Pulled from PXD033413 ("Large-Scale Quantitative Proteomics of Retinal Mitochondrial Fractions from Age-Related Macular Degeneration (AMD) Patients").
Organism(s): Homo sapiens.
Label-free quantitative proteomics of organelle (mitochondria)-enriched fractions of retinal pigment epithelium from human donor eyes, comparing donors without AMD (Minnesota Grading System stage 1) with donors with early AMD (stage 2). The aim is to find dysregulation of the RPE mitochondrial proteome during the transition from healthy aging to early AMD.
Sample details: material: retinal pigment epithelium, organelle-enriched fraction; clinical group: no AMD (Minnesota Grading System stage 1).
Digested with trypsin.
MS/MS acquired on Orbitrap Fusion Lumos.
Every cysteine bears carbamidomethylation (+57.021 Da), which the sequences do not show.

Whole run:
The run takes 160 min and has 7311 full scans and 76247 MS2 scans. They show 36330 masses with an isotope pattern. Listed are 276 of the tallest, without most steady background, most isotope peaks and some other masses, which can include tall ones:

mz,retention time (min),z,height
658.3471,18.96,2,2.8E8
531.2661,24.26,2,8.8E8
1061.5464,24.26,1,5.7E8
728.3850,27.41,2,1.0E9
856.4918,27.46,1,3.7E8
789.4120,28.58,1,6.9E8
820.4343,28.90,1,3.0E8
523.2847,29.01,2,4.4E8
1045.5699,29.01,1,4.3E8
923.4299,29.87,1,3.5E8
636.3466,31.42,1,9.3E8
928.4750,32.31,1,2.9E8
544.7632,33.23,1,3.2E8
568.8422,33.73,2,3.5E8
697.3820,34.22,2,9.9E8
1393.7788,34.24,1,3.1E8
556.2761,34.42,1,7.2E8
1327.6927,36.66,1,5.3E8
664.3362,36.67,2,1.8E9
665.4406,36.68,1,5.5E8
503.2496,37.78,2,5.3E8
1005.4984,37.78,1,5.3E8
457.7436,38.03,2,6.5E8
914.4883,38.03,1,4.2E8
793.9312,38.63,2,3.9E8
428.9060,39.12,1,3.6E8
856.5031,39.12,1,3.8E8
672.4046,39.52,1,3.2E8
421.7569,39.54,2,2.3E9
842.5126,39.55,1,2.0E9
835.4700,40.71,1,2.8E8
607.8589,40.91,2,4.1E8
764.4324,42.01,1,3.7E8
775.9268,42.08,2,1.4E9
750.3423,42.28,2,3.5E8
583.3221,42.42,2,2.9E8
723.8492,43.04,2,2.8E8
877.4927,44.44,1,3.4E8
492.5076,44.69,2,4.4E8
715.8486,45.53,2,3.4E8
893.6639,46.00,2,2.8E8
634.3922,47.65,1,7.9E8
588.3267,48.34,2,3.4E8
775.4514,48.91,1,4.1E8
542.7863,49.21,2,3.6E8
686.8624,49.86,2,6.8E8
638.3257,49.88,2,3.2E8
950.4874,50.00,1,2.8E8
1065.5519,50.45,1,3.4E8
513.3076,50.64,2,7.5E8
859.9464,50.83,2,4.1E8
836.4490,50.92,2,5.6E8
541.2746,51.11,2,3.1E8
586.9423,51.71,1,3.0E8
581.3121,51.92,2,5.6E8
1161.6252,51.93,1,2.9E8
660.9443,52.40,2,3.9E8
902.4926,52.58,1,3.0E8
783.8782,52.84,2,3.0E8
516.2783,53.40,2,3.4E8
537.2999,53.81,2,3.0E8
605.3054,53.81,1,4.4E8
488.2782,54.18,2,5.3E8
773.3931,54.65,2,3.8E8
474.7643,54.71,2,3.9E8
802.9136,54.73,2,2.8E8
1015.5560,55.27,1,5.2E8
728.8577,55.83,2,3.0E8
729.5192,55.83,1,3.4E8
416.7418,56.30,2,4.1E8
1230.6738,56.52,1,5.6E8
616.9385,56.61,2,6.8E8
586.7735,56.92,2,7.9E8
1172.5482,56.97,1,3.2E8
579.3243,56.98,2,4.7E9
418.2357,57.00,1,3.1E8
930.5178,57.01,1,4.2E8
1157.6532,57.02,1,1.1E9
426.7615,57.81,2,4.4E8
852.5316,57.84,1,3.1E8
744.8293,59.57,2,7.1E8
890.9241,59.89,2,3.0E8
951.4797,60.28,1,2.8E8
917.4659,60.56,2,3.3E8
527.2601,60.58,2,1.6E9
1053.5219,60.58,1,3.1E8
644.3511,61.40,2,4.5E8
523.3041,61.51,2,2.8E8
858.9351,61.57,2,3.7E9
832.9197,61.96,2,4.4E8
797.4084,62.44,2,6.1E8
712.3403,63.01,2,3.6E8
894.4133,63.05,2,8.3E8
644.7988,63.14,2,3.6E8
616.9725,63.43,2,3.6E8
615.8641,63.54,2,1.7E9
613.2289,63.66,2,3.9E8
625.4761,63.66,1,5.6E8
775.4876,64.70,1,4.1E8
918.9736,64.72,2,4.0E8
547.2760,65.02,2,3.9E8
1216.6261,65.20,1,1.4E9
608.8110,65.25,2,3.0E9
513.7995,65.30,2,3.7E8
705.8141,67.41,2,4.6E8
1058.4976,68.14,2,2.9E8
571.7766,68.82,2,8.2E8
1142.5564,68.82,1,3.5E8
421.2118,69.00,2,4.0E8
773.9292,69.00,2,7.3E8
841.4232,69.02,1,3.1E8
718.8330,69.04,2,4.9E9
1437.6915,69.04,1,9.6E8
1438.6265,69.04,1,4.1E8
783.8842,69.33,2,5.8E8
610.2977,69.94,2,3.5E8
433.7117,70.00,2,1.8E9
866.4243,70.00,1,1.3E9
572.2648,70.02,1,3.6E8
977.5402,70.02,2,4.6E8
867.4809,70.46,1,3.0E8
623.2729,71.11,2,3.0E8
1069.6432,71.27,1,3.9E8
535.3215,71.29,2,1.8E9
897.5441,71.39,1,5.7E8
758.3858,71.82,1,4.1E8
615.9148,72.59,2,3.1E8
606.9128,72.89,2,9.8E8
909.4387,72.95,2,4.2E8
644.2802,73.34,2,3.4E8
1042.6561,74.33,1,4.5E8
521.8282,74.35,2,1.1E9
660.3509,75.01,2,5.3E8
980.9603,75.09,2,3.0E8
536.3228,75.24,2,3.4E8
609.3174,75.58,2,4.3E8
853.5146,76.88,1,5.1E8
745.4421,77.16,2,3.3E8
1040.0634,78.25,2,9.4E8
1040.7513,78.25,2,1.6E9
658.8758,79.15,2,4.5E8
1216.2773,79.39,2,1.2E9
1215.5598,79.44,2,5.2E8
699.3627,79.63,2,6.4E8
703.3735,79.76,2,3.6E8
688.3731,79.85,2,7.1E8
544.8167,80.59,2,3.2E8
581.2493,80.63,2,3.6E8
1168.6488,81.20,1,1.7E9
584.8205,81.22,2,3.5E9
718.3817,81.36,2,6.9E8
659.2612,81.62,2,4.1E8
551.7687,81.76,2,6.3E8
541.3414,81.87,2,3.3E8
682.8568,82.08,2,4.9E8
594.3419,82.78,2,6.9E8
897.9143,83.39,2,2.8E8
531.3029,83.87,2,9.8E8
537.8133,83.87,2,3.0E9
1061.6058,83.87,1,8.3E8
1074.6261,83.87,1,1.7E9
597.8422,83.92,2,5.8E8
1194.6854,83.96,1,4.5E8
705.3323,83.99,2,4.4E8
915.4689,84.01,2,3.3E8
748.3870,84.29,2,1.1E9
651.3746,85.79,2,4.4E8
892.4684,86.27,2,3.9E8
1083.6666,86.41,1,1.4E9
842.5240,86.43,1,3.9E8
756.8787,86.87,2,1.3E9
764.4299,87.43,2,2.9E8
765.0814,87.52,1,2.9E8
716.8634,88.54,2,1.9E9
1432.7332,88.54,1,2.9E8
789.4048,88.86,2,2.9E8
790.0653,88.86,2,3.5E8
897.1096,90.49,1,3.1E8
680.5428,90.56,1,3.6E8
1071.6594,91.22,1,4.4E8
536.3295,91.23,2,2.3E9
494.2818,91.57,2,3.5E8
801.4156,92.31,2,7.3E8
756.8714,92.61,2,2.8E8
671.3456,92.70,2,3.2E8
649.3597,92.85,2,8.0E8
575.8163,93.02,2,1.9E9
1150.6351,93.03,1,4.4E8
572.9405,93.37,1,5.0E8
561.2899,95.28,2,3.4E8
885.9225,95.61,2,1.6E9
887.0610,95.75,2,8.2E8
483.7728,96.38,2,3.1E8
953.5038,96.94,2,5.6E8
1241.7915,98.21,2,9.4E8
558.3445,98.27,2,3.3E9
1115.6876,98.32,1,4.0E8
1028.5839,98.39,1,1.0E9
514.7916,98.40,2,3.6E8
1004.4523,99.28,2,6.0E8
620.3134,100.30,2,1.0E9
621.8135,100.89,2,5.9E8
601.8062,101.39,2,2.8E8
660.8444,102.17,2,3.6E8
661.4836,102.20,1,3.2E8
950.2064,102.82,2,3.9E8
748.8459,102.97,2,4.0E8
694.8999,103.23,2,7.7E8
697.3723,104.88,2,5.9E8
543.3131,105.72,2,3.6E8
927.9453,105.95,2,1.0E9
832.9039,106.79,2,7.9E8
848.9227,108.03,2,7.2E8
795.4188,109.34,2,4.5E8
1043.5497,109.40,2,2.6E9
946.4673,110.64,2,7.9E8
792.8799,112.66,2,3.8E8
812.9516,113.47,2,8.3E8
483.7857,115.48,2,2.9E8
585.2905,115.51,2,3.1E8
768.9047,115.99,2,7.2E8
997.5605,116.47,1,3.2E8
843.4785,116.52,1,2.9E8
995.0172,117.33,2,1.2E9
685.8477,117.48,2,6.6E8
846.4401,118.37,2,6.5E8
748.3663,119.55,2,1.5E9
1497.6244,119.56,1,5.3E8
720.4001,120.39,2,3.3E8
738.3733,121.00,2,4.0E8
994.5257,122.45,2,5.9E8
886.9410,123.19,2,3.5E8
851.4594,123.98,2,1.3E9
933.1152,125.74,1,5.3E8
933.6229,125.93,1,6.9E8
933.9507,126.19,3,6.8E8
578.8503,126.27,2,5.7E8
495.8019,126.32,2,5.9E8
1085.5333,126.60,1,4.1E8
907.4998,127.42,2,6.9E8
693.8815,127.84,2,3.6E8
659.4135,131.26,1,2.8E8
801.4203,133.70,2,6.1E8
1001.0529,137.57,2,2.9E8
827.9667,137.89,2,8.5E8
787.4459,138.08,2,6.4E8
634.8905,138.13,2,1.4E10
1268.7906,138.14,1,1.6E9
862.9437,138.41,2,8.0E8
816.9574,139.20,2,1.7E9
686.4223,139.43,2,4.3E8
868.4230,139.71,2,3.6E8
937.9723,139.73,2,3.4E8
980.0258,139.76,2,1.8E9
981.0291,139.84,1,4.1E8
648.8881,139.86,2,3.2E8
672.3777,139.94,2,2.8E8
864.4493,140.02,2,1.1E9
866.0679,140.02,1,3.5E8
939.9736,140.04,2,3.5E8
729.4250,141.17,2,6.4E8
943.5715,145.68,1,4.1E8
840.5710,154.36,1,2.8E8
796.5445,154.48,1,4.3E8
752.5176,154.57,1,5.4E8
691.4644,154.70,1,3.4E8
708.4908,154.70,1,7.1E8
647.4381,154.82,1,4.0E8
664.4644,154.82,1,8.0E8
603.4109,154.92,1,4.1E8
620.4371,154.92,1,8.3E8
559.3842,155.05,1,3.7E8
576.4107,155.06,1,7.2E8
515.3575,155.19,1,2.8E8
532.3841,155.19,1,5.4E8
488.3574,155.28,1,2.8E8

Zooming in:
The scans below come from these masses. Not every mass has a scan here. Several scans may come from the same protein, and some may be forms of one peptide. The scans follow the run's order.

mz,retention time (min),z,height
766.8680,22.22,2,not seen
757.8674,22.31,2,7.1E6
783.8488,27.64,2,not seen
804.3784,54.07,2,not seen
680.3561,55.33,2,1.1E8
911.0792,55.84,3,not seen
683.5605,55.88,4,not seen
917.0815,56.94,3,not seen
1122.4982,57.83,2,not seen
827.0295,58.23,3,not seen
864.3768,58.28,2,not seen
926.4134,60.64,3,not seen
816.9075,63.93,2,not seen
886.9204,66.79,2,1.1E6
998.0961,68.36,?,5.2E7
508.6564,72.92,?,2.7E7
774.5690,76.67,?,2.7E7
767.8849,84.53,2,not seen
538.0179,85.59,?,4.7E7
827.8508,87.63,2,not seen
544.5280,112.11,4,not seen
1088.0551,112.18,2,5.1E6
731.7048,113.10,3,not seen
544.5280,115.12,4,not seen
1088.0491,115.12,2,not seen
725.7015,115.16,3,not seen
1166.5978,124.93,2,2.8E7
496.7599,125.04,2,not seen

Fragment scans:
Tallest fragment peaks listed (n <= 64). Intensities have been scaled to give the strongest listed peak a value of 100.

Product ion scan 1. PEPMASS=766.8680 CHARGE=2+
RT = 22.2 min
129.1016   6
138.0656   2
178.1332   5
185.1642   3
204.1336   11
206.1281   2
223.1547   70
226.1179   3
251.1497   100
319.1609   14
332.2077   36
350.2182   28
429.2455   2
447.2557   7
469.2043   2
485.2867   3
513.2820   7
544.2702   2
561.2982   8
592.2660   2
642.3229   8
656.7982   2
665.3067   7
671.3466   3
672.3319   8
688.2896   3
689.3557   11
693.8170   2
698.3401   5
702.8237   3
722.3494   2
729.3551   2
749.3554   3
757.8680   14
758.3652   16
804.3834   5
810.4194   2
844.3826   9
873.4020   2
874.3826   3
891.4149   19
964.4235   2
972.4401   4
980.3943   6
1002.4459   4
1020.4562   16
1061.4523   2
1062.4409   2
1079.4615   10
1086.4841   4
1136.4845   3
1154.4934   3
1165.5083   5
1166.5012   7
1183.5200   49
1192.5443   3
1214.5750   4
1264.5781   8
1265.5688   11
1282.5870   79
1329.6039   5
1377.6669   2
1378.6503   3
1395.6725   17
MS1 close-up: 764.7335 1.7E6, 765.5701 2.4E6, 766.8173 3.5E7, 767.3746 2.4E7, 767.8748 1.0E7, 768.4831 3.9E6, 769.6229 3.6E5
Peak annotations: y2+ +GK (204.1336); y3+ +D (319.1609); y4+ +K (447.2557); y5+ +N (561.2982); y6+ +Q (689.3557); y7+ +D (804.3834); y8+ +S (891.4149); y9+ +E (1020.4562); y10+ +Y (1183.5200); y10++ (592.2660); y11+ +V (1282.5870); y12+ +L (1395.6725); y12++ (698.3401); b2+ +HL (251.1497); b3+ +V (350.2182); b4+ +Y (513.2820); b5+ +E (642.3229); b6+ +S (729.3551); b7+ +D (844.3826); b8+ +Q (972.4401); b9+ +N (1086.4841); b10+ +K (1214.5750); b11+ +D (1329.6039); b11++ (665.3067); b12++ +G (693.8170); y1-H2O+ (129.1016); y4-H2O+ (429.2455); y5-NH3+ (544.2702); y6-H2O+ (671.3466); y6-NH3+ (672.3319); y8-H2O+ (873.4020); y8-NH3+ (874.3826); y9-H2O+ (1002.4459); y10-H2O+ (1165.5083); y10-NH3+ (1166.5012); y11-H2O+ (1264.5781); y11-NH3+ (1265.5688); y12-H2O+ (1377.6669); y12-NH3+ (1378.6503); b3-H2O+ (332.2077); b11-NH3++ (656.7982); a2+ (223.1547); a4+ (485.2867); parent-H2O++ (757.8680); parent-H2O++ 13C (758.3652)
What it could be: {"HLVYESDQNKDGK": "high"}
Protein: Calumenin (CALU, O43852)

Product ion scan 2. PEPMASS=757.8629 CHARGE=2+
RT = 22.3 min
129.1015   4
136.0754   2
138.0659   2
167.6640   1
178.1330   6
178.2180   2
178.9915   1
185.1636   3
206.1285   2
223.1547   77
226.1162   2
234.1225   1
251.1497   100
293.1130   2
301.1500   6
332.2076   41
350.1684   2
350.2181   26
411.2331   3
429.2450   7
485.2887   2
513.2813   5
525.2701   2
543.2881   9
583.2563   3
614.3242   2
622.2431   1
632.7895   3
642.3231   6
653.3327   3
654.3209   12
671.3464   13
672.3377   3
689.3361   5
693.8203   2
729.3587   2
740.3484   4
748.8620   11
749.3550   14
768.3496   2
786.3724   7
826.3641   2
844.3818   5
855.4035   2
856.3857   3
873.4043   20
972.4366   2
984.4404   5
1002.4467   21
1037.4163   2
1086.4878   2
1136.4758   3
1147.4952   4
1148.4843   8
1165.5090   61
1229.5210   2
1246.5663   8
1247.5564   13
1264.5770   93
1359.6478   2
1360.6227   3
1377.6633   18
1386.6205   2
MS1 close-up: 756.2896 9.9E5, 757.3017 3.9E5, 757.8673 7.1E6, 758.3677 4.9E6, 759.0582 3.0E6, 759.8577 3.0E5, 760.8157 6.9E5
Peak annotations: none made
What it could be: no confident match

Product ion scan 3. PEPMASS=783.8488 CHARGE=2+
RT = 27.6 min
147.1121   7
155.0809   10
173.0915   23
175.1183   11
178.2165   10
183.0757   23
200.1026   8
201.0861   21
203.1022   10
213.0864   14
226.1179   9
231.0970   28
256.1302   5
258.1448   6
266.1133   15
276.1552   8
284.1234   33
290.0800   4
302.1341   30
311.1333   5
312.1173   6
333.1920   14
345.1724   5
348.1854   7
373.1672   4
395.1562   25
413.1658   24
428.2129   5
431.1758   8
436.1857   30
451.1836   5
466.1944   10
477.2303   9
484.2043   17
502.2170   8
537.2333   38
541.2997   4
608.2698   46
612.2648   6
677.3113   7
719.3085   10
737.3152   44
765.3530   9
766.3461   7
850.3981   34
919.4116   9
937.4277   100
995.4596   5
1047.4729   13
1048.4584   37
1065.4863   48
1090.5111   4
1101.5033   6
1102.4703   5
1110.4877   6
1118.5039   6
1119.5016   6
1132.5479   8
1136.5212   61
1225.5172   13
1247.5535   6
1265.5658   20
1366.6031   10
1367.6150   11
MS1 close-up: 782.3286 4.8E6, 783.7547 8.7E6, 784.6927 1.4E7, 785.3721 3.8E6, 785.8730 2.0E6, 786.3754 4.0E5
Peak annotations: y1+ +K (147.1121); y2+ +E (276.1552); y3+ +C (436.1857); y4+ +T (537.2333); y5+ +A (608.2698); y6+ +E (737.3152); y7+ +L (850.3981); y8+ +S (937.4277); y9+ +Q (1065.4863); y10+ +A (1136.5212); y11+ +E (1265.5658); y12+ +T (1366.6031); b2+ +EA (201.0861); b3+ +T (302.1341); b4+ +E (431.1758); b5+ +A (502.2170); y2-H2O+ (258.1448); y6-H2O+ (719.3085); y8-H2O+ (919.4116); y9-H2O+ (1047.4729); y9-NH3+ (1048.4584); y10-H2O+ (1118.5039); y10-NH3+ (1119.5016); y11-H2O+ (1247.5535); b2-H2O+ (183.0757); b3-H2O+ (284.1234); b4-H2O+ (413.1658); b5-H2O+ (484.2043); b6-H2O+ (612.2648); a2+ (173.0915); AQ internal (200.1026); TE-CO internal (203.1022); TE-H2O internal (213.0864); TE internal (231.0970); CE internal (290.0800); y12+ 13C (1367.6150)
What it could be: {"EATEAQSLEATCEK": "high"}
Protein: Melanoma inhibitory activity protein 2 (MIA2, Q96PC5) (or a close relative)

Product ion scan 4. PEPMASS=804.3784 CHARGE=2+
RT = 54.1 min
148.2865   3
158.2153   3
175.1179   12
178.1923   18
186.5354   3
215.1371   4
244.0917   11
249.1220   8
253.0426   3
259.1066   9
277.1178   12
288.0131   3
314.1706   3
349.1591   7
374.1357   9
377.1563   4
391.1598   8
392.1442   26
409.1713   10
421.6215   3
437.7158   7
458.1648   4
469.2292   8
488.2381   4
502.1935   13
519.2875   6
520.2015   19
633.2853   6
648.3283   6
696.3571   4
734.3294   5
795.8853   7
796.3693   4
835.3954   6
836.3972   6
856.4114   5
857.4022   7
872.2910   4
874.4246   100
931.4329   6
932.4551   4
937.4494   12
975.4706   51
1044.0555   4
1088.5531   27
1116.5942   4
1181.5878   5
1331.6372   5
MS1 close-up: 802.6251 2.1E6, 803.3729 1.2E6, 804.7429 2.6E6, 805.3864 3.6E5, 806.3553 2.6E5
Peak annotations: y1+ +R (175.1179); y4+ +SKE (519.2875); y5+ +E (648.3283); y7+ +PE (874.4246); y7++ (437.7158); y8+ +T (975.4706); y8++ (488.2381); y9+ +L (1088.5531); y11+ +DQ (1331.6372); b2+ +(fo)-TF (277.1178); b3+ +D (392.1442); b4+ +Q (520.2015); b5+ +L (633.2853); b6+ +T (734.3294); y7-H2O+ (856.4114); y7-NH3+ (857.4022); b2-H2O+ (259.1066); b3-H2O+ (374.1357); b4-H2O+ (502.1935); a2+ (249.1220); LT internal (215.1371); DQ internal (244.0917); FDQ internal (391.1598)
What it could be: {"(fo)-TFDQLTPEESKER": "low", "T(fo)FDQLTPEESKER": "low"}
Positional isomers that this scan does not fully resolve.
Protein: Calumenin (CALU, O43852)

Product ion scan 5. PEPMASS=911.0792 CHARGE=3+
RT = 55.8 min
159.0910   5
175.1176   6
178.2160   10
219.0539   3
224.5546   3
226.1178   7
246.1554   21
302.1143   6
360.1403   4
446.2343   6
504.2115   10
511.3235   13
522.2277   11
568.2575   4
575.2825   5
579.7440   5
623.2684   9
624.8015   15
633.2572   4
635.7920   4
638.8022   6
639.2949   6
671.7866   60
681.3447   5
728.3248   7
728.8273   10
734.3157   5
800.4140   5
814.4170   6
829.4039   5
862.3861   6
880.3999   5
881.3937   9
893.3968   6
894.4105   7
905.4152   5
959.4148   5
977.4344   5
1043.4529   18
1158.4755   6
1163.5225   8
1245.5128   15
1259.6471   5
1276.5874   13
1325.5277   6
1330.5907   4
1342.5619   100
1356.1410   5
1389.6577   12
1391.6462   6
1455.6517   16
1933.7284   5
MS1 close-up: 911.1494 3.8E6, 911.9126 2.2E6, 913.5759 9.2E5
Peak annotations: y1+ +R (175.1176); y2+ +A (246.1554); y4+ +AE (446.2343); y5+ +E (575.2825); y8+ +D(-h2o)HA (880.3999); y9+ +Y (1043.4529); y9++ (522.2277); y10+ +D (1158.4755); y10++ (579.7440); y11+ +S (1245.5128); y11++ (623.2684); y12+ +P (1342.5619); y12++ (671.7866); y13+ +L (1455.6517); y13++ (728.3248); b4+ (504.2115); b5+ +E (633.2572); b6+ +T (734.3157); b7+ +K (862.3861); b8+ +D (977.4344); b9+ +W (1163.5225); b10+ +I (1276.5874); b10++ (638.8022); b11+ +L (1389.6577); y12-NH3+ (1325.5277); b8-H2O+ (959.4148); parent-NH3+++ (905.4152); DW internal (302.1143); EET internal (360.1403); imm(W) (159.0910); y13++ 13C (728.8273)
What it could be: {"MDKEETKDWILPSDYD(-h2o)HAEAEAR": "fairly high"}
Protein: Calumenin (CALU, O43852)

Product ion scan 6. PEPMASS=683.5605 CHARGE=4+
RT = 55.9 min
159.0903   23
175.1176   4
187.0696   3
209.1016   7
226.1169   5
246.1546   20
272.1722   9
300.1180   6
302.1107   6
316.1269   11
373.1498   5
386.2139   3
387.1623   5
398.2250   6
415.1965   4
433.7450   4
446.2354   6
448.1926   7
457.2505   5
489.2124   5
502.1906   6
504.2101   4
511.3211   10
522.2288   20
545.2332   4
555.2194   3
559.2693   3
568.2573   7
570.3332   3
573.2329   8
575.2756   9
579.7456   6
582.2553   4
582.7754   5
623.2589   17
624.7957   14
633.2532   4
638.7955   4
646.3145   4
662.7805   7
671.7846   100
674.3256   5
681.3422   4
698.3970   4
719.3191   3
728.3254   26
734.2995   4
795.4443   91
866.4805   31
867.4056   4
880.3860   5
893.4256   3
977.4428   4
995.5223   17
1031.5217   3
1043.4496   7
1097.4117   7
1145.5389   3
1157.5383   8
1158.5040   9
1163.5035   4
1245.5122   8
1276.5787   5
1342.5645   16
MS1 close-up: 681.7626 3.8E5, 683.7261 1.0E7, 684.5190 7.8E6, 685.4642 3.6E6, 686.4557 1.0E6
Same neutral mass as scan 5, in a different charge state and at about the same time. The peaks in common include that scan's y9+, y9++, y10++, y11+, y11++, y12+, y12++ and y13++.
Peak annotations: y1+ +R (175.1176); y2+ +A (246.1546); y4+ +AE (446.2354); y5+ +E (575.2756); y6+ +A (646.3145); y8+ +D(-h2o)H (880.3860); y9+ +Y (1043.4496); y9++ (522.2288); y10++ +D (579.7456); y11+ +S (1245.5122); y11++ (623.2589); y12+ +P (1342.5645); y12++ (671.7846); y12+++ (448.1926); y13++ +L (728.3254); y22+++ (867.4056); b4+ (504.2101); b5+ +E (633.2532); b6+ +T (734.2995); b8++ +KD (489.2124); b9+ +W (1163.5035); b9++ (582.2553); b10+ +I (1276.5787); b10++ (638.7955); y12-H2O++ (662.7805); y13-H2O++ (719.3191); HA internal (209.1016); PSD internal (300.1180); DW internal (302.1107); DWI internal (415.1965); imm(W) (159.0903)
What it could be: {"MDKEETKDWILPSDYD(-h2o)HAEAEAR": "fairly high"}
Protein: Calumenin (CALU, O43852)

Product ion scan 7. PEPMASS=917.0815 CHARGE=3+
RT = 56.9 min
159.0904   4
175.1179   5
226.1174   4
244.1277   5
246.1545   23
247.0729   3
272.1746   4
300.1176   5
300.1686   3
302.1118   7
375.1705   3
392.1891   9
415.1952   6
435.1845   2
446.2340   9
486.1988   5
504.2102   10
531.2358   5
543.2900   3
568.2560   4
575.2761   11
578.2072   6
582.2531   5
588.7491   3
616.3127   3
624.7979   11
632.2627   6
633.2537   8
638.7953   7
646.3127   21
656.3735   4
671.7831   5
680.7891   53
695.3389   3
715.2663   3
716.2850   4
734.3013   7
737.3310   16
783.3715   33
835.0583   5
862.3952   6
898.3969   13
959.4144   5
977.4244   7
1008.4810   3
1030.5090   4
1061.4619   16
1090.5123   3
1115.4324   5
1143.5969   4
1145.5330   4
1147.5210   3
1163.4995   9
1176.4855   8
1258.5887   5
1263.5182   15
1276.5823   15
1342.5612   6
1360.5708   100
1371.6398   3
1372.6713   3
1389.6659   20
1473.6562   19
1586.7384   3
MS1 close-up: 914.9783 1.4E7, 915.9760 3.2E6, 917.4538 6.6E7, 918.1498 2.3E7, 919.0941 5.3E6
Against scan 5, the neutral mass is about 18.01 Da heavier. Recurring here: scan 5's b9+, b10+, b10++, b11+, y1+, y2+, y4+ and y5+. Shifted by that mass, divided by the ion's charge: that scan's y8+ to 898.3969, y9+ to 1061.4619, y9++ to 531.2358, y10+ to 1176.4855, y10++ to 588.7491.
Peak annotations: y1+ +R (175.1179); y2+ +A (246.1545); y4+ +AE (446.2340); y5+ +E (575.2761); y6+ +A (646.3127); y7+ +H (783.3715); y7++ (392.1891); y8+ +D (898.3969); y9+ +Y (1061.4619); y9++ (531.2358); y10+ +D (1176.4855); y10++ (588.7491); y11+ +S (1263.5182); y11++ (632.2627); y12+ +P (1360.5708); y12++ (680.7891); y13+ +L (1473.6562); y13++ (737.3310); y14+ +I (1586.7384); y17++ +KDW (1008.4810); y21+++ (835.0583); b2+ +MD (247.0729); b3+ +K (375.1705); b4+ +E (504.2102); b5+ +E (633.2537); b6+ +T (734.3013); b7+ +K (862.3952); b8+ +D (977.4244); b9+ +W (1163.4995); b9++ (582.2531); b10+ +I (1276.5823); b10++ (638.7953); b11+ +L (1389.6659); b11++ (695.3389); y12-H2O+ (1342.5612); y12-H2O++ (671.7831); b4-H2O+ (486.1988); b6-H2O+ (716.2850); b8-H2O+ (959.4144); DK internal (244.1277); WI-CO internal (272.1746); PSD internal (300.1176); WI internal (300.1686); DW internal (302.1118); DWI internal (415.1952); KDWI internal (543.2900); PSDYD internal (578.2072); PSDYDH internal (715.2663); imm(W) (159.0904)
What it could be: {"MDKEETKDWILPSDYDHAEAEAR": "high"}
Protein: Calumenin (CALU, O43852)

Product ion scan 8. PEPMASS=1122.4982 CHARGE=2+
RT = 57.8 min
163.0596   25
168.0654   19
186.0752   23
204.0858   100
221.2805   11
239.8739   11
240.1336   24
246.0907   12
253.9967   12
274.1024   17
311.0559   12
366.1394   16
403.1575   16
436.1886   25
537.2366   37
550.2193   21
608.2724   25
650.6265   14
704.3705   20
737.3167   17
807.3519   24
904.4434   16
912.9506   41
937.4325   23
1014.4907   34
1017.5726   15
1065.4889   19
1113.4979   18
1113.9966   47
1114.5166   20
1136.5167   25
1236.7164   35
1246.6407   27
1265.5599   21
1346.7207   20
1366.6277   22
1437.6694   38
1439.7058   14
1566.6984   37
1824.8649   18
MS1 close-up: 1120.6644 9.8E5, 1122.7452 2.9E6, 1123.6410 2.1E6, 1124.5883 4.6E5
Against scan 3, this peptide measures about 677.30 Da heavier. Shared peaks include scan 3's y4+, y5+, y6+, y8+, y9+, y10+, y11+ and y12+.
Peak annotations: y3+ +CEK (436.1886); y4+ +T (537.2366); y5+ +A (608.2724); y6+ +E (737.3167); y8+ +SL (937.4325); y9+ +Q (1065.4889); y10+ +A (1136.5167); y11+ +E (1265.5599); y12+ +T (1366.6277); y13+ +A (1437.6694); y14+ +E (1566.6984); b3+ +DAS (274.1024); b5+ +FE (550.2193); b7+ +KE (807.3519); b4-H2O+ (403.1575); parent-H2O++ (1113.4979); parent-NH3++ (1113.9966)
What it could be: {"DASFEKEATEAQSLEATCEK": "high"}
Protein: Melanoma inhibitory activity protein 2 (MIA2, Q96PC5)

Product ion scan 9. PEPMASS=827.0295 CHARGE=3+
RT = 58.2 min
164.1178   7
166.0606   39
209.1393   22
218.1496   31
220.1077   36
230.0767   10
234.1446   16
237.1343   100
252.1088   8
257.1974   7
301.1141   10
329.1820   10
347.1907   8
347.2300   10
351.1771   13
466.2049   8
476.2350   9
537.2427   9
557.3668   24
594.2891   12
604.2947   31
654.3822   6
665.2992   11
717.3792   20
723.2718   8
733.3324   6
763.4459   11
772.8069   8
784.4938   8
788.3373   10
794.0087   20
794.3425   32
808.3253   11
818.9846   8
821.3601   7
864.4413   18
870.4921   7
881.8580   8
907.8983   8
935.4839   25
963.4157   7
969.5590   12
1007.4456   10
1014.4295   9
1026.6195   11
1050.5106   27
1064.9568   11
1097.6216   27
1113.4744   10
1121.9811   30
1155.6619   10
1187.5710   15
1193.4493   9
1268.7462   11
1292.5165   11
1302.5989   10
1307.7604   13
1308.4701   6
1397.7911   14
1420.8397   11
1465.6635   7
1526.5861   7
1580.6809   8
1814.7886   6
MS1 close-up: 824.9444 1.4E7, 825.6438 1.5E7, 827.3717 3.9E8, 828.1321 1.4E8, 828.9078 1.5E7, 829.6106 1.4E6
Peak annotations: y2+ +AK (218.1496); y3+ +E (347.1907); y4+ +E (476.2350); y6+ +GA (604.2947); y7+ +L (717.3792); y8+ +F (864.4413); y9+ +A (935.4839); y10+ +D (1050.5106); y11+ +H (1187.5710); y11++ (594.2891); y12+ +D (1302.5989); y13+ +Y (1465.6635); y13++ (733.3324); y14+ +D (1580.6809); y16+ +SF (1814.7886); y16++ (907.8983); y18++ +AQ (1007.4456); y19++ +D (1064.9568); y20++ +N (1121.9811); y21+++ +H (794.0087); b2+ +VH (237.1343); b3+ +N (351.1771); b4+ +D (466.2049); b5+ +A (537.2427); b6+ +Q (665.2992); b9+ +SFD (1014.4295); b11+ +YD (1292.5165); b13++ +HD (772.8069); b14++ +A (808.3253); b15++ +F (881.8580); y3-H2O+ (329.1820); y17-NH3++ (963.4157); y20-NH3++ (1113.4744); b13-H2O+ (1526.5861); a2+ (209.1393); parent-NH3+++ (821.3601); ND internal (230.0767); HN internal (252.1088); NDA internal (301.1141); y21+++ 13C (794.3425)
What it could be: {"VHNDAQSFDYDHDAFLGAEEAK": "high"}
Protein: Calumenin (CALU, O43852)
Probable second peptide in the scan: KKELEEIVQPIISK/2 at m/z 827.49, with y2+ (234.1446); b2+ (257.1974); y3+ (347.2300); y5+ (557.3668); y7+ (784.4938); b7+ (870.4921); b8+ (969.5590); y9+ (1026.6195); b9+ (1097.6216); y10+ (1155.6619); y11+ (1268.7462); b11+ (1307.7604); y12+ (1397.7911); b12+ (1420.8397)

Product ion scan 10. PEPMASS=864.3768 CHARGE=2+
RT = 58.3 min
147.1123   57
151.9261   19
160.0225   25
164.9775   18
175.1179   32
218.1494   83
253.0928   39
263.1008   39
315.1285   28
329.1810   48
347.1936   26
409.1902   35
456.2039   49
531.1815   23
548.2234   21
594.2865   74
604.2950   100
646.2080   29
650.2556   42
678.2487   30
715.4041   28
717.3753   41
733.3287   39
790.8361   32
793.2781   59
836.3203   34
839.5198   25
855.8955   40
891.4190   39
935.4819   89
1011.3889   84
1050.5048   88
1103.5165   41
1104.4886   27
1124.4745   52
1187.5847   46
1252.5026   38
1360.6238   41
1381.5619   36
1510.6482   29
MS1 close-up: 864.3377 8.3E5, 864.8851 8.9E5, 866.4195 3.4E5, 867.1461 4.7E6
Against scan 9, the neutral mass is about 751.33 Da lighter. The peaks in common include that scan's y3+, y6+, y7+, y9+, y10+, y11+, y11++ and y13++. Shifted by that mass: scan 9's b9+ to 263.1008 (b2+ here).
Peak annotations: y1+ +K (147.1123); y2+ +A (218.1494); y3+ +E (347.1936); y6+ +GAE (604.2950); y7+ +L (717.3753); y9+ +AF (935.4819); y10+ +D (1050.5048); y11+ +H (1187.5847); y11++ (594.2865); y13++ +YD (733.3287); y14++ +D (790.8361); b2+ +FD (263.1008); b5+ +YDH (678.2487); b6+ +D (793.2781); b8+ +AF (1011.3889); b9+ +L (1124.4745); b11+ +GA (1252.5026); b12+ +E (1381.5619); y3-H2O+ (329.1810); a5+ (650.2556); DH internal (253.0928); DYDH internal (531.1815)
What it could be: {"FDYDHDAFLGAEEAK": "high"}
Protein: Calumenin (CALU, O43852)

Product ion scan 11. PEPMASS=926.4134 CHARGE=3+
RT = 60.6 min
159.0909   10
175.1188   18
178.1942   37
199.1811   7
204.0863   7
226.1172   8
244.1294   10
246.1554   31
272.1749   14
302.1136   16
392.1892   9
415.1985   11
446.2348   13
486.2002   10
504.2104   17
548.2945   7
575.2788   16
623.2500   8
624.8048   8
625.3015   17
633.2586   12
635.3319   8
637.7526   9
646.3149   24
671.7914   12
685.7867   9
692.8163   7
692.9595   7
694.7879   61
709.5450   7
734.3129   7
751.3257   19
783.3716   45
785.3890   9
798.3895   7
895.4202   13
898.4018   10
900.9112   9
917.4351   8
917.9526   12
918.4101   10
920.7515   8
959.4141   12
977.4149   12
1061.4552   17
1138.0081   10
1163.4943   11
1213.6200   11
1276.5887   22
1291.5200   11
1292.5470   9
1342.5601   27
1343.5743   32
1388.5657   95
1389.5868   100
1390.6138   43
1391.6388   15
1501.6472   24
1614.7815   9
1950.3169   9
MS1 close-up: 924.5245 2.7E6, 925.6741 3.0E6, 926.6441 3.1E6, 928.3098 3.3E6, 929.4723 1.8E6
Relative to scan 7, this peptide measures about 28.00 Da heavier. Shared peaks include that scan's y2+, y4+, y5+, y6+, y7+, y7++, y8+ and y9+. Shifted by that mass, divided by the ion's charge: scan 7's y11+ to 1291.5200, y12+ to 1388.5657, y12++ to 694.7879, y13+ to 1501.6472, y13++ to 751.3257.
Peak annotations: y1+ +R (175.1188); y2+ +A (246.1554); y4+ +AE (446.2348); y5+ +E (575.2788); y6+ +A (646.3149); y7+ +H (783.3716); y7++ (392.1892); y8+ +D (898.4018); y9+ +Y (1061.4552); y11+ +S(fo)D (1291.5200); y12+ +P (1388.5657); y12++ (694.7879); y13+ +L (1501.6472); y13++ (751.3257); y15++ +WI (900.9112); b4+ (504.2104); b5+ +E (633.2586); b6+ +T (734.3129); b8+ +KD (977.4149); b9+ +W (1163.4943); b10+ +I (1276.5887); y11-NH3++ (637.7526); y12-H2O++ (685.7867); b4-H2O+ (486.2002); b8-H2O+ (959.4141); parent-NH3+++ (920.7515); DK internal (244.1294); DW internal (302.1136); DWI internal (415.1985); imm(W) (159.0909)
What it could be: {"MDKEETKDWILPS(fo)DYDHAEAEAR": "fairly high"}
Protein: Calumenin (CALU, O43852)

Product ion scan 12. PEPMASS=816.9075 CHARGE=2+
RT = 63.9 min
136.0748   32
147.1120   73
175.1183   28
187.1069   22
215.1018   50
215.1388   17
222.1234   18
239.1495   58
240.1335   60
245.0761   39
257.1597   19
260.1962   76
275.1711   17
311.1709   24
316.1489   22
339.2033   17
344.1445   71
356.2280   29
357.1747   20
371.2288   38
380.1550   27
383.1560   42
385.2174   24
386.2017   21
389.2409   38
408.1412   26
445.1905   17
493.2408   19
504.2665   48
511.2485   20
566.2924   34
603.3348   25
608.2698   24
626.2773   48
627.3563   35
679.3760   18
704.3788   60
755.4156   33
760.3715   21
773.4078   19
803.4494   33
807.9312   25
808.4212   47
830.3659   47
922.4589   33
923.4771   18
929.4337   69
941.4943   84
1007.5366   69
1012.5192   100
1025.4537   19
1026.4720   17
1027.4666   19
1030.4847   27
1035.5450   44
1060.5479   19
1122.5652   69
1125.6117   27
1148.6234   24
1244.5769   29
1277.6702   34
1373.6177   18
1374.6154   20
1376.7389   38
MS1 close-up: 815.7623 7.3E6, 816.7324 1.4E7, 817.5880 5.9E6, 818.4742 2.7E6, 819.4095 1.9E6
Peak annotations: y1+ +K (147.1120); y2+ +L (260.1962); y3+ +E (389.2409); y4+ +D (504.2665); y5+ +V (603.3348); y6+ +T (704.3788); y7+ +V (803.4494); y9+ +GF (1007.5366); y10+ +D (1122.5652); y14++ (760.3715); b4+ (383.1560); b5+ +K (511.2485); b6+ +D (626.2773); b8+ +GF (830.3659); b9+ +V (929.4337); b10+ +T (1030.4847); b12+ +VD (1244.5769); b13+ +E (1373.6177); y3-H2O+ (371.2288); b5-H2O+ (493.2408); b6-H2O+ (608.2698); TVD internal (316.1489); VDE internal (344.1445); TVDE internal (445.1905); b13+ 13C (1374.6154)
What it could be: {"IDGD(-h2o)KDGFVTVDELK": "low", "ID(-h2o)GDKDGFVTVDELK": "low"}
Positional isomers that this scan does not fully resolve.
Protein: Calumenin (CALU, O43852)

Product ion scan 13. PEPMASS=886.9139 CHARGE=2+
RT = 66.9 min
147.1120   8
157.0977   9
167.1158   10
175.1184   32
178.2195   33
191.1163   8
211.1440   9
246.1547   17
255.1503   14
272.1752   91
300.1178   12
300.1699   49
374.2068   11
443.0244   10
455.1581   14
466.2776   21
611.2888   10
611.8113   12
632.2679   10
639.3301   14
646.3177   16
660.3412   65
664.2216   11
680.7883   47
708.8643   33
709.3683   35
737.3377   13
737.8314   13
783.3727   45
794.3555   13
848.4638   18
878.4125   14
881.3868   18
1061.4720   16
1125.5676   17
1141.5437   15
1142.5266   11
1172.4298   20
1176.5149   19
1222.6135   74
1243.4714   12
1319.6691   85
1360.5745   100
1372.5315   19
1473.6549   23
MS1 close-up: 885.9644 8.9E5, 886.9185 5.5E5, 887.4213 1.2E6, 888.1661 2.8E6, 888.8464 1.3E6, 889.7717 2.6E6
Compared with scan 7, this peptide measures about 976.41 Da lighter. Shared peaks include scan 7's y6+, y7+, y9+, y11++, y12+, y12++, y13+ and y13++. Shifted by that mass: scan 7's b10+ to 300.1699 (b2+ here).
Peak annotations: y1+ +R (175.1184); y2+ +A (246.1547); y6+ (646.3177); y7+ +H (783.3727); y9+ +YD (1061.4720); y10+ +D (1176.5149); y11++ +S (632.2679); y12+ +P (1360.5745); y12++ (680.7883); y13+ +L (1473.6549); y13++ (737.3377); b2+ +WI (300.1699); y8-NH3+ (881.3868); a2+ (272.1752); parent-NH3++ (878.4125); LP internal (211.1440); PSD internal (300.1178)
What it could be: {"WILPSDYDHAEAEAR": "high"}
Protein: Calumenin (CALU, O43852)

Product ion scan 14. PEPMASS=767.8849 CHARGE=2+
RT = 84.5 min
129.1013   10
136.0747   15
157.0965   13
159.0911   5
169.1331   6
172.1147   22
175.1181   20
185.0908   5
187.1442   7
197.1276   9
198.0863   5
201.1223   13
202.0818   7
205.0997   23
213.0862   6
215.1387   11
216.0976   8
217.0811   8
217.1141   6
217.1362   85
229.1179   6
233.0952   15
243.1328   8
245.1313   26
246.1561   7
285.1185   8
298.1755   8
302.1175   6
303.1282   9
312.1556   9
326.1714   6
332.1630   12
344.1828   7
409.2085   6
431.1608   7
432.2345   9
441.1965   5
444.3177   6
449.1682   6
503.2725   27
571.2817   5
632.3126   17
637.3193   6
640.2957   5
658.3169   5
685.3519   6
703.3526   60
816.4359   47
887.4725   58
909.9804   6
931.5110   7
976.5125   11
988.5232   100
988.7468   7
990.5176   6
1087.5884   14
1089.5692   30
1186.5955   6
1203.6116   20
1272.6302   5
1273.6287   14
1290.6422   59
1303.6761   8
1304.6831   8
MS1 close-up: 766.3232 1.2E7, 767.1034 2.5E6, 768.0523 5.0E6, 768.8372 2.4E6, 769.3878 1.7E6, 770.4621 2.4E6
Peak annotations: none made
What it could be: no peptide assigned

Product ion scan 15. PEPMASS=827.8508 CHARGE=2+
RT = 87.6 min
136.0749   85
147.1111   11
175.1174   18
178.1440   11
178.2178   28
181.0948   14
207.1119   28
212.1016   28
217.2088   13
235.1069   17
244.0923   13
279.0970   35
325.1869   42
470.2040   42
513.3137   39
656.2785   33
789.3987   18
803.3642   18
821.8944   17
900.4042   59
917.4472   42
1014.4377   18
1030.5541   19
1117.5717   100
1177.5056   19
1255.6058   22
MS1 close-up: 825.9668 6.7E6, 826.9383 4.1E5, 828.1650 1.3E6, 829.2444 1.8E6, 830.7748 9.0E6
Peak annotations: y1+ +K (147.1111); y3+ +CY (470.2040); y4+ +W (656.2785); y5+ +F (803.3642); y6+ +P (900.4042); y7+ +N (1014.4377); y8+ +Y (1177.5056); b2+ +YA (235.1069); a2+ (207.1119); NP internal (212.1016); QD internal (244.0923); DY internal (279.0970); imm(Y) (136.0749)
What it could be: {"YAQDYNPFWCYK": "high"}
Protein: Transmembrane protein 248 (TMEM248, Q9NWD8)

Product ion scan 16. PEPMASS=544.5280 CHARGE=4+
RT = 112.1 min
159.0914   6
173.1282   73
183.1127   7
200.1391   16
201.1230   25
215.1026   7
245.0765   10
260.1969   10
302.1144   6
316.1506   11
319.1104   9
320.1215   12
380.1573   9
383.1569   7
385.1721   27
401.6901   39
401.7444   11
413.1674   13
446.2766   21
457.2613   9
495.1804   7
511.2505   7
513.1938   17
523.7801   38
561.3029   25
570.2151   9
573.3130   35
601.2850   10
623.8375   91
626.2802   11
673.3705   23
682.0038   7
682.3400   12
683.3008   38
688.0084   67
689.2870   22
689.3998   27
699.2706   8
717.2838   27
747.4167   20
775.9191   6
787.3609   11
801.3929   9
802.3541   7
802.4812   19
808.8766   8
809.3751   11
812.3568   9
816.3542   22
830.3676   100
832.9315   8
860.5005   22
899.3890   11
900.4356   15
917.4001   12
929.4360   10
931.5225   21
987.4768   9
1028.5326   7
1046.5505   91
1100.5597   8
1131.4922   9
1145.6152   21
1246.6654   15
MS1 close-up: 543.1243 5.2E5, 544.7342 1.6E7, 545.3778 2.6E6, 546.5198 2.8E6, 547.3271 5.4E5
Peak annotations: y2+ +IK (260.1969); y3+ +W (446.2766); y4+ +D (561.3029); y5+ +K (689.3998); y6+ +L (802.4812); y6++ (401.7444); y7+ +E (931.5225); y8+ +D (1046.5505); y8++ (523.7801); y9+ +V (1145.6152); y9++ (573.3130); y10+ +T (1246.6654); y10++ (623.8375); y11++ +V (673.3705); y14++ +DGF (832.9315); y18+++ (688.0084); b4+ (383.1569); b5+ +K (511.2505); b6+ +D (626.2802); b7+ +G (683.3008); b8+ +F (830.3676); b9+ +V (929.4360); y7-H2O++ (457.2613); y8-H2O+ (1028.5326); b8-H2O+ (812.3568); a2+ (183.1127); VT-CO internal (173.1282); VT internal (201.1230); VD internal (215.1026); DE internal (245.0765); DW internal (302.1144); TVD internal (316.1506); DGF internal (320.1215); imm(W) (159.0914)
What it could be: {"ID(-h2o)GDKDGFVTVDELKDWIK": "low", "IDGD(-h2o)KDGFVTVDELKDWIK": "low"}
Positional isomers that this scan does not fully resolve.
Protein: Calumenin (CALU, O43852)

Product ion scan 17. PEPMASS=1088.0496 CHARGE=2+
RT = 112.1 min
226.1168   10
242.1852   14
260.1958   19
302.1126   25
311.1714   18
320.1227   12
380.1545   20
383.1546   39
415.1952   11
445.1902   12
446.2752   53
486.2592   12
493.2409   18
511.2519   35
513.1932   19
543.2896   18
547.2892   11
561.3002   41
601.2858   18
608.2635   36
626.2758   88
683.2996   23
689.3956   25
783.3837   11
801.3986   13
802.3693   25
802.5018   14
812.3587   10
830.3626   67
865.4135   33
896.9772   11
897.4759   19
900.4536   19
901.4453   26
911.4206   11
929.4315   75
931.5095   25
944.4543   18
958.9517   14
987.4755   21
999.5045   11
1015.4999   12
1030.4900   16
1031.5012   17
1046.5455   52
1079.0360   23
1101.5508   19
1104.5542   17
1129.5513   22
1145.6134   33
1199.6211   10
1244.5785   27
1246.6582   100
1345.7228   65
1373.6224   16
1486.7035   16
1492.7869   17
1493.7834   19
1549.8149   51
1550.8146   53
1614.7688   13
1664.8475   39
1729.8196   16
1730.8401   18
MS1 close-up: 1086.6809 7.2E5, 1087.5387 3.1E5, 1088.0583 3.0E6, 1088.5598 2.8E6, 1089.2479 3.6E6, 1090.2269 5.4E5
Peak annotations: y2+ +IK (260.1958); y3+ +W (446.2752); y4+ +D (561.3002); y5+ +K (689.3956); y7+ +EL (931.5095); y8+ +D (1046.5455); y9+ +V (1145.6134); y10+ +T (1246.6582); y11+ +V (1345.7228); y12+ +F (1492.7869); y13+ +G (1549.8149); y14+ +D (1664.8475); y15++ +K (896.9772); y18++ +D(-h2o)GD (1031.5012); b4+ (383.1546); b5+ +K (511.2519); b6+ +D (626.2758); b7+ +G (683.2996); b8+ +F (830.3626); b9+ +V (929.4315); b10+ +T (1030.4900); b11+ +V (1129.5513); b12+ +D (1244.5785); b13+ +E (1373.6224); b14+ +L (1486.7035); b15+ +K (1614.7688); b16+ +D (1729.8196); b16++ (865.4135); y2-H2O+ (242.1852); y4-H2O+ (543.2896); b5-H2O+ (493.2409); b6-H2O+ (608.2635); b8-H2O+ (812.3587); b9-H2O+ (911.4206); a8+ (802.3693); a11+ (1101.5508); parent-H2O++ (1079.0360); DW internal (302.1126); DGF internal (320.1227); DWI internal (415.1952); TVDE internal (445.1902); y15++ 13C (897.4759); y12+ 13C (1493.7834); y13+ 13C (1550.8146)
What it could be: {"ID(-h2o)GDKDGFVTVDELKDWIK": "low", "IDGD(-h2o)KDGFVTVDELKDWIK": "low"}
Positional isomers that this scan does not fully resolve.
Protein: Calumenin (CALU, O43852)

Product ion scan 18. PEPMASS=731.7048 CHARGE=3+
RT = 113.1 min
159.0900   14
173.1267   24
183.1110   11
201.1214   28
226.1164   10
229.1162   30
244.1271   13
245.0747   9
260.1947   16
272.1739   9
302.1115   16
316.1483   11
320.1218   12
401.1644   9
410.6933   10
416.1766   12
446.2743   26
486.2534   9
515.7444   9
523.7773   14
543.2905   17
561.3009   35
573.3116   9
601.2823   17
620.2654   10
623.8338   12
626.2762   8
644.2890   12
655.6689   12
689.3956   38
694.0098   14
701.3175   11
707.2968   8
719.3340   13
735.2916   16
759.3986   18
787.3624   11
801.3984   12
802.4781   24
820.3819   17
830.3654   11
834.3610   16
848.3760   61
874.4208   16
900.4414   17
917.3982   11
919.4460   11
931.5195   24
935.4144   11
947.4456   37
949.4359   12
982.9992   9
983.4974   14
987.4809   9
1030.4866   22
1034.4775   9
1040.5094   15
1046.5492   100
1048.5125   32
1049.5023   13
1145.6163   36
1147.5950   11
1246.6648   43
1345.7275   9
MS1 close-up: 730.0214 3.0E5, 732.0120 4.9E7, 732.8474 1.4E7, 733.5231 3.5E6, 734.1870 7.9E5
Peak annotations: y2+ +IK (260.1947); y3+ +W (446.2743); y4+ +D (561.3009); y5+ +K (689.3956); y6+ +L (802.4781); y7+ +E (931.5195); y8+ +D (1046.5492); y8++ (523.7773); y9+ +V (1145.6163); y9++ (573.3116); y10+ +T (1246.6648); y10++ (623.8338); y11+ +V (1345.7275); y17++ (982.9992); y17+++ (655.6689); y18++ +D (1040.5094); y18+++ (694.0098); b2+ +ID (229.1162); b4+ +GD (401.1644); b6+ +KD (644.2890); b8+ +GF (848.3760); b9+ +V (947.4456); b16++ (874.4208); y4-H2O+ (543.2905); b6-H2O+ (626.2762); b8-H2O+ (830.3654); b8-NH3++ (416.1766); b10-H2O+ (1030.4866); b10-H2O++ (515.7444); a2+ (201.1214); a8+ (820.3819); a9+ (919.4460); DK internal (244.1271); DE internal (245.0747); DW internal (302.1115); TVD internal (316.1483); DGF internal (320.1218); DELK internal (486.2534); imm(W) (159.0900); y17++ 13C (983.4974)
What it could be: {"IDGDKDGFVTVDELKDWIK": "high"}
Protein: Calumenin (CALU, O43852)

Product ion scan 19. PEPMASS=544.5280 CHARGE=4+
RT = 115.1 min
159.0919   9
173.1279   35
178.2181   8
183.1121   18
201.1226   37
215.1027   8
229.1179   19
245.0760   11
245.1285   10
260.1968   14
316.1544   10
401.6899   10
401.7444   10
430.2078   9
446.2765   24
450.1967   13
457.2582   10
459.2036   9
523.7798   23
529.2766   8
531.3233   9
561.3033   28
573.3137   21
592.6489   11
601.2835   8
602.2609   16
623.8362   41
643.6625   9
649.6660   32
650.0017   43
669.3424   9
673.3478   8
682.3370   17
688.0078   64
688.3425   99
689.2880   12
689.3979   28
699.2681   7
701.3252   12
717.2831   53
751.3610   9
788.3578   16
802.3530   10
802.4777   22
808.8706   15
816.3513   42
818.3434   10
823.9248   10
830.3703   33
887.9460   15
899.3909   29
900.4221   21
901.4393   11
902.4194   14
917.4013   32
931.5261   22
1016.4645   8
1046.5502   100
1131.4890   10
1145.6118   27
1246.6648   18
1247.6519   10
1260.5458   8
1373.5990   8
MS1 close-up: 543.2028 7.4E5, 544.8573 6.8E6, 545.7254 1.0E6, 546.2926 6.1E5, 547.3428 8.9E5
Compared with scan 18, this peptide measures about 18.01 Da lighter. Recurring here: that scan's y6+, y7+, y8+, y8++, y9+, y9++, y10+ and y10++. Shifted by that mass, divided by the ion's charge: that scan's b8+ to 830.3703, y17+++ to 649.6660, y18+++ to 688.0078.
Peak annotations: y2+ +IK (260.1968); y3+ +W (446.2765); y4+ +D (561.3033); y5+ +K (689.3979); y6+ +L (802.4777); y6++ (401.7444); y7+ +E (931.5261); y8+ +D (1046.5502); y8++ (523.7798); y9+ +V (1145.6118); y9++ (573.3137); y10+ +T (1246.6648); y10++ (623.8362); y14++ (823.9248); y17+++ +GDK (649.6660); y18+++ +D (688.0078); b2+ +ID (229.1179); b8+ (830.3703); y7-H2O++ (457.2582); a2+ (201.1226); VD internal (215.1027); DE internal (245.0760); KDW internal (430.2078); imm(W) (159.0919); y17+++ 13C (650.0017); y18+++ 13C (688.3425)
What it could be: {"IDGDKD(-h2o)GFVTVDELKDWIK": "medium", "IDGD(-h2o)KDGFVTVDELKDWIK": "very low"}
Positional isomers that this scan does not fully resolve.
Protein: Calumenin (CALU, O43852)

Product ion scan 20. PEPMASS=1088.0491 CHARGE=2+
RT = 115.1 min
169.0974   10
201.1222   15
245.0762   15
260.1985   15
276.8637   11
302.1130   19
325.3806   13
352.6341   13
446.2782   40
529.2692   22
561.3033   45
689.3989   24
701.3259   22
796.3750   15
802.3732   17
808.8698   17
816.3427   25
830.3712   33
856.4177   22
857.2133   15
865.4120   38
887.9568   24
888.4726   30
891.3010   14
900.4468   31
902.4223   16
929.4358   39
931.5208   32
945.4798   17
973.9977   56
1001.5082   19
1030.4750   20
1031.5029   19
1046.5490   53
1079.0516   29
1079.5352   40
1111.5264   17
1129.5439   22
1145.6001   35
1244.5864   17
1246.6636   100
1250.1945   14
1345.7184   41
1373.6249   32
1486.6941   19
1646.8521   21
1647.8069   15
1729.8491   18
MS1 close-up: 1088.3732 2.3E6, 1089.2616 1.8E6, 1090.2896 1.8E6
Against scan 18, the neutral mass is about 18.01 Da lighter. The peaks in common include scan 18's y3+, y4+, y5+, y7+, y8+, y9+, y10+ and y11+. Shifted by that mass, divided by the ion's charge: that scan's b8+ to 830.3712, b9+ to 929.4358, b16++ to 865.4120, y17++ to 973.9977, y18++ to 1031.5029.
Peak annotations: y2+ +IK (260.1985); y3+ +W (446.2782); y4+ +D (561.3033); y5+ +K (689.3989); y7+ +EL (931.5208); y8+ +D (1046.5490); y9+ +V (1145.6001); y10+ +T (1246.6636); y11+ +V (1345.7184); y14+ +D(-h2o)GF (1646.8521); y15++ +K (887.9568); y16++ +D (945.4798); y17++ +G (973.9977); y18++ +D (1031.5029); b5+ (529.2692); b8+ +D(-h2o)GF (830.3712); b9+ +V (929.4358); b10+ +T (1030.4750); b11+ +V (1129.5439); b12+ +D (1244.5864); b13+ +E (1373.6249); b14+ +L (1486.6941); b16+ +KD (1729.8491); b16++ (865.4120); b11-H2O+ (1111.5264); b16-H2O++ (856.4177); a2+ (201.1222); a8+ (802.3732); parent-H2O++ (1079.0516); parent-NH3++ (1079.5352); DE internal (245.0762); DW internal (302.1130)
What it could be: {"IDGDKD(-h2o)GFVTVDELKDWIK": "fairly high"}
Protein: Calumenin (CALU, O43852)

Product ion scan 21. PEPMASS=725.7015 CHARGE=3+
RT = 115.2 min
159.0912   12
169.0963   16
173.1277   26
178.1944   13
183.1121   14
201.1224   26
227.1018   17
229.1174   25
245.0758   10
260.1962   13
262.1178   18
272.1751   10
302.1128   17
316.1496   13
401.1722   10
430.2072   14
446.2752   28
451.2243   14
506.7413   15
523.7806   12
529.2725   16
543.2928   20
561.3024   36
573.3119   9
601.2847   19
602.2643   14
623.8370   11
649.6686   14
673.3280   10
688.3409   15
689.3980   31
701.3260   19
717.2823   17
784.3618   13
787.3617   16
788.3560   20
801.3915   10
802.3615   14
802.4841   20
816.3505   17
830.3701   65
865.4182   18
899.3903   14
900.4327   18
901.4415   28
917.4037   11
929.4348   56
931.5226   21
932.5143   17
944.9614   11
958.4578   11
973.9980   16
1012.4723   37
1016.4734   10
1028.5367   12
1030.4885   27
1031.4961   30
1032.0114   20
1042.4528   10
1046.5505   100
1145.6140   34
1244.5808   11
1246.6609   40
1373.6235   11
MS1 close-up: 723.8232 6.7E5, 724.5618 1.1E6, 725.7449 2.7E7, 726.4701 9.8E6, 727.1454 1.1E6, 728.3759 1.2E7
The same neutral mass as scan 20, at another charge and at about the same time. Recurring here: scan 20's y4+, y5+, y7+, y8+, y9+, y10+, y17++ and y18++.
Peak annotations: y2+ +IK (260.1962); y3+ +W (446.2752); y4+ +D (561.3024); y5+ +K (689.3980); y6+ +L (802.4841); y7+ +E (931.5226); y8+ +D (1046.5505); y8++ (523.7806); y9+ +V (1145.6140); y9++ (573.3119); y10+ +T (1246.6609); y10++ (623.8370); y17++ (973.9980); y17+++ (649.6686); y18++ +D (1031.4961); b2+ +ID (229.1174); b4+ +GD (401.1722); b8+ (830.3701); b9+ +V (929.4348); b10+ +T (1030.4885); b12+ +VD (1244.5808); b13+ +E (1373.6235); b16++ +LKD (865.4182); b17++ +W (958.4578); y4-H2O+ (543.2928); y8-H2O+ (1028.5367); b10-H2O+ (1012.4723); b10-H2O++ (506.7413); a2+ (201.1224); a9+ (901.4415); DE internal (245.0758); DW internal (302.1128); TVD internal (316.1496); KDW internal (430.2072); imm(W) (159.0912)
What it could be: {"IDGDKD(-h2o)GFVTVDELKDWIK": "medium", "IDGD(-h2o)KDGFVTVDELKDWIK": "very low"}
Positional isomers that this scan does not fully resolve.
Protein: Calumenin (CALU, O43852)

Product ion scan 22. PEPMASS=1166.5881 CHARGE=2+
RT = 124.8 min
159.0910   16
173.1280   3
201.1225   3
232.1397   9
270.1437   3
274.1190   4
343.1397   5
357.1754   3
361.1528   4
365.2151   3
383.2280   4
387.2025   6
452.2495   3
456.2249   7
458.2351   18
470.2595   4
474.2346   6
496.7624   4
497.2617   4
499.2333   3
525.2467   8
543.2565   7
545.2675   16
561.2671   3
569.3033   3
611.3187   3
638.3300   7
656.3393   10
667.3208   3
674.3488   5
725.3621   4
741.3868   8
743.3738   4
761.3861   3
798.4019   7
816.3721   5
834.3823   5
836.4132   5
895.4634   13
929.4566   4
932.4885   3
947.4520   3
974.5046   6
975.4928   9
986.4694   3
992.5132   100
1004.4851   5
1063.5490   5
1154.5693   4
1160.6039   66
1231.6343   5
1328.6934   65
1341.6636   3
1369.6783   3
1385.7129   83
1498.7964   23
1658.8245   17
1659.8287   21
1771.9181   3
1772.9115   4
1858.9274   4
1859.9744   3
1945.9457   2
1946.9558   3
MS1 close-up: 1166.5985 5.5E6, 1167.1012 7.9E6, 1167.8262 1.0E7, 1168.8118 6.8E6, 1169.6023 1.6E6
Peak annotations: y2+ +GR (232.1397); y4+ +PE (458.2351); y5+ +S (545.2675); y7+ +PV (741.3868); y8+ +G (798.4019); y9+ +P (895.4634); y10+ +P (992.5132); y11+ +A (1063.5490); y12+ +P (1160.6039); y13+ +A (1231.6343); y14+ +P (1328.6934); y15+ +G (1385.7129); y16+ +L (1498.7964); y17+ +C (1658.8245); y18+ +L (1771.9181); y19+ +S (1858.9274); b2+ +SL (201.1225); b3+ +W (387.2025); b4+ +S (474.2346); b5+ +S (561.2671); b6+ +L (674.3488); b7+ +C (834.3823); b9+ +LG (1004.4851); y10-H2O+ (974.5046); y10-NH3+ (975.4928); b4-H2O+ (456.2249); b5-H2O+ (543.2565); b6-H2O+ (656.3393); b7-H2O+ (816.3721); b8-H2O+ (929.4566); b9-H2O+ (986.4694); b11-H2O+ (1154.5693); a2+ (173.1280); WS internal (274.1190); SLC-H2O internal (343.1397); SLC internal (361.1528); imm(W) (159.0910); y17+ 13C (1659.8287); y18+ 13C (1772.9115)
What it could be: {"SLWSSLCLGPAPAPPGPVSPEGR": "high"}
Protein: ADP-dependent glucokinase (ADPGK, Q9BRR6)

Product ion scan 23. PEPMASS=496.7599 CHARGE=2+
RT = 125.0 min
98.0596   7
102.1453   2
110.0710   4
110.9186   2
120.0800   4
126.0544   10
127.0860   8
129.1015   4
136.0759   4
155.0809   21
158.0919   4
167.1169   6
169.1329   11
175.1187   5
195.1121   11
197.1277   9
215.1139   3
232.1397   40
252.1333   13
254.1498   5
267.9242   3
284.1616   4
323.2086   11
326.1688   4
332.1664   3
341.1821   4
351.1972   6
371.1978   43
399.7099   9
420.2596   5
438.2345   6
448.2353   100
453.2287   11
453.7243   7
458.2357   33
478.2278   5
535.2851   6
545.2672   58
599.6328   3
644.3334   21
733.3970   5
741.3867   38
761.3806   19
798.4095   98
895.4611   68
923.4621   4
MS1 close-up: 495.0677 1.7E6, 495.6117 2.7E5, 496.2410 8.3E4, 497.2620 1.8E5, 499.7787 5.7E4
Against scan 22, the neutral mass is about 1339.66 Da lighter. Recurring here: scan 22's y2+, y4+, y5+, y7+, y8+ and y9+.
Peak annotations: y1+ +R (175.1187); y2+ +G (232.1397); y4+ +PE (458.2357); y5+ +S (545.2672); y6+ +V (644.3334); y7+ +P (741.3867); y7++ (371.1978); y8+ +G (798.4095); y8++ (399.7099); y9+ +P (895.4611); y9++ (448.2353); b2+ +PP (195.1121); b3+ +G (252.1333); b6+ +PVS (535.2851); b8+ +PE (761.3806); y1-NH3+ (158.0919); y2-NH3+ (215.1139); a2+ (167.1169); PG-CO internal (127.0860); PG internal (155.0809); PV-CO internal (169.1329); PV internal (197.1277); GPV internal (254.1498); PVS internal (284.1616); GPVS internal (341.1821); PGPVS internal (438.2345)
What it could be: {"PPGPVSPEGR": "high"}
Protein: ADP-dependent glucokinase (ADPGK, Q9BRR6)

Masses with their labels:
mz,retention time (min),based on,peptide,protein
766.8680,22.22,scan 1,HLVYESDQNKDGK,CALU
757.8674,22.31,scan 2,no label,-
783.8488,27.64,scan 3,EATEAQSLEATCEK,MIA2 (or a close relative)
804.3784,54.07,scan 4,(fo)-TFDQLTPEESKER (site uncertain),CALU
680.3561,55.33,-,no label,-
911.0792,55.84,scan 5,MDKEETKDWILPSDYD(-h2o)HAEAEAR,CALU
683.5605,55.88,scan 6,MDKEETKDWILPSDYD(-h2o)HAEAEAR,CALU
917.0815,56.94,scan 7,MDKEETKDWILPSDYDHAEAEAR,CALU
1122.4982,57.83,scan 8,DASFEKEATEAQSLEATCEK,MIA2
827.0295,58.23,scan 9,VHNDAQSFDYDHDAFLGAEEAK,CALU
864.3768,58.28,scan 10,FDYDHDAFLGAEEAK,CALU
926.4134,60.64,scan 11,MDKEETKDWILPS(fo)DYDHAEAEAR,CALU
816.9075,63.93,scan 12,IDGD(-h2o)KDGFVTVDELK (site uncertain),CALU
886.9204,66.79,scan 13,WILPSDYDHAEAEAR,CALU
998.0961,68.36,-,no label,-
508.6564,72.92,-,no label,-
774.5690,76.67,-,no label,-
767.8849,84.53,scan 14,no label,-
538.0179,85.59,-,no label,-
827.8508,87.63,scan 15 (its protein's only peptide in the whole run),YAQDYNPFWCYK,TMEM248 (rests on one peptide)
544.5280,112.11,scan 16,ID(-h2o)GDKDGFVTVDELKDWIK (site uncertain),CALU
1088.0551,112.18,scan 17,ID(-h2o)GDKDGFVTVDELKDWIK (site uncertain),CALU
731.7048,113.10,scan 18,IDGDKDGFVTVDELKDWIK,CALU
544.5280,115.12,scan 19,IDGDKD(-h2o)GFVTVDELKDWIK (site uncertain),CALU
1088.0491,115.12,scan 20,IDGDKD(-h2o)GFVTVDELKDWIK,CALU
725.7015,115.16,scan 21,IDGDKD(-h2o)GFVTVDELKDWIK (site uncertain),CALU
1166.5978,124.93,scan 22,SLWSSLCLGPAPAPPGPVSPEGR,ADPGK
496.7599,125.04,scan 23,PPGPVSPEGR,ADPGK

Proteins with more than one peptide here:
- Scans 1, 4, 5, 6, 7, 9, 10, 11, 12, 13, 16, 17, 18, 19, 20 and 21: 8 peptides of Calumenin (CALU, O43852). These scans cover residues 38-72, 80-98 and 249-284 of its 315 residues.
- Scans 3 and 8: 2 peptides of Melanoma inhibitory activity protein 2 (MIA2, Q96PC5). These scans cover residues 722-741 of its 1412 residues. 1 of the peptides could also come from a close relative.
- Scans 22 and 23: 2 peptides of ADP-dependent glucokinase (ADPGK, Q9BRR6). These scans cover residues 34-56 of its 497 residues.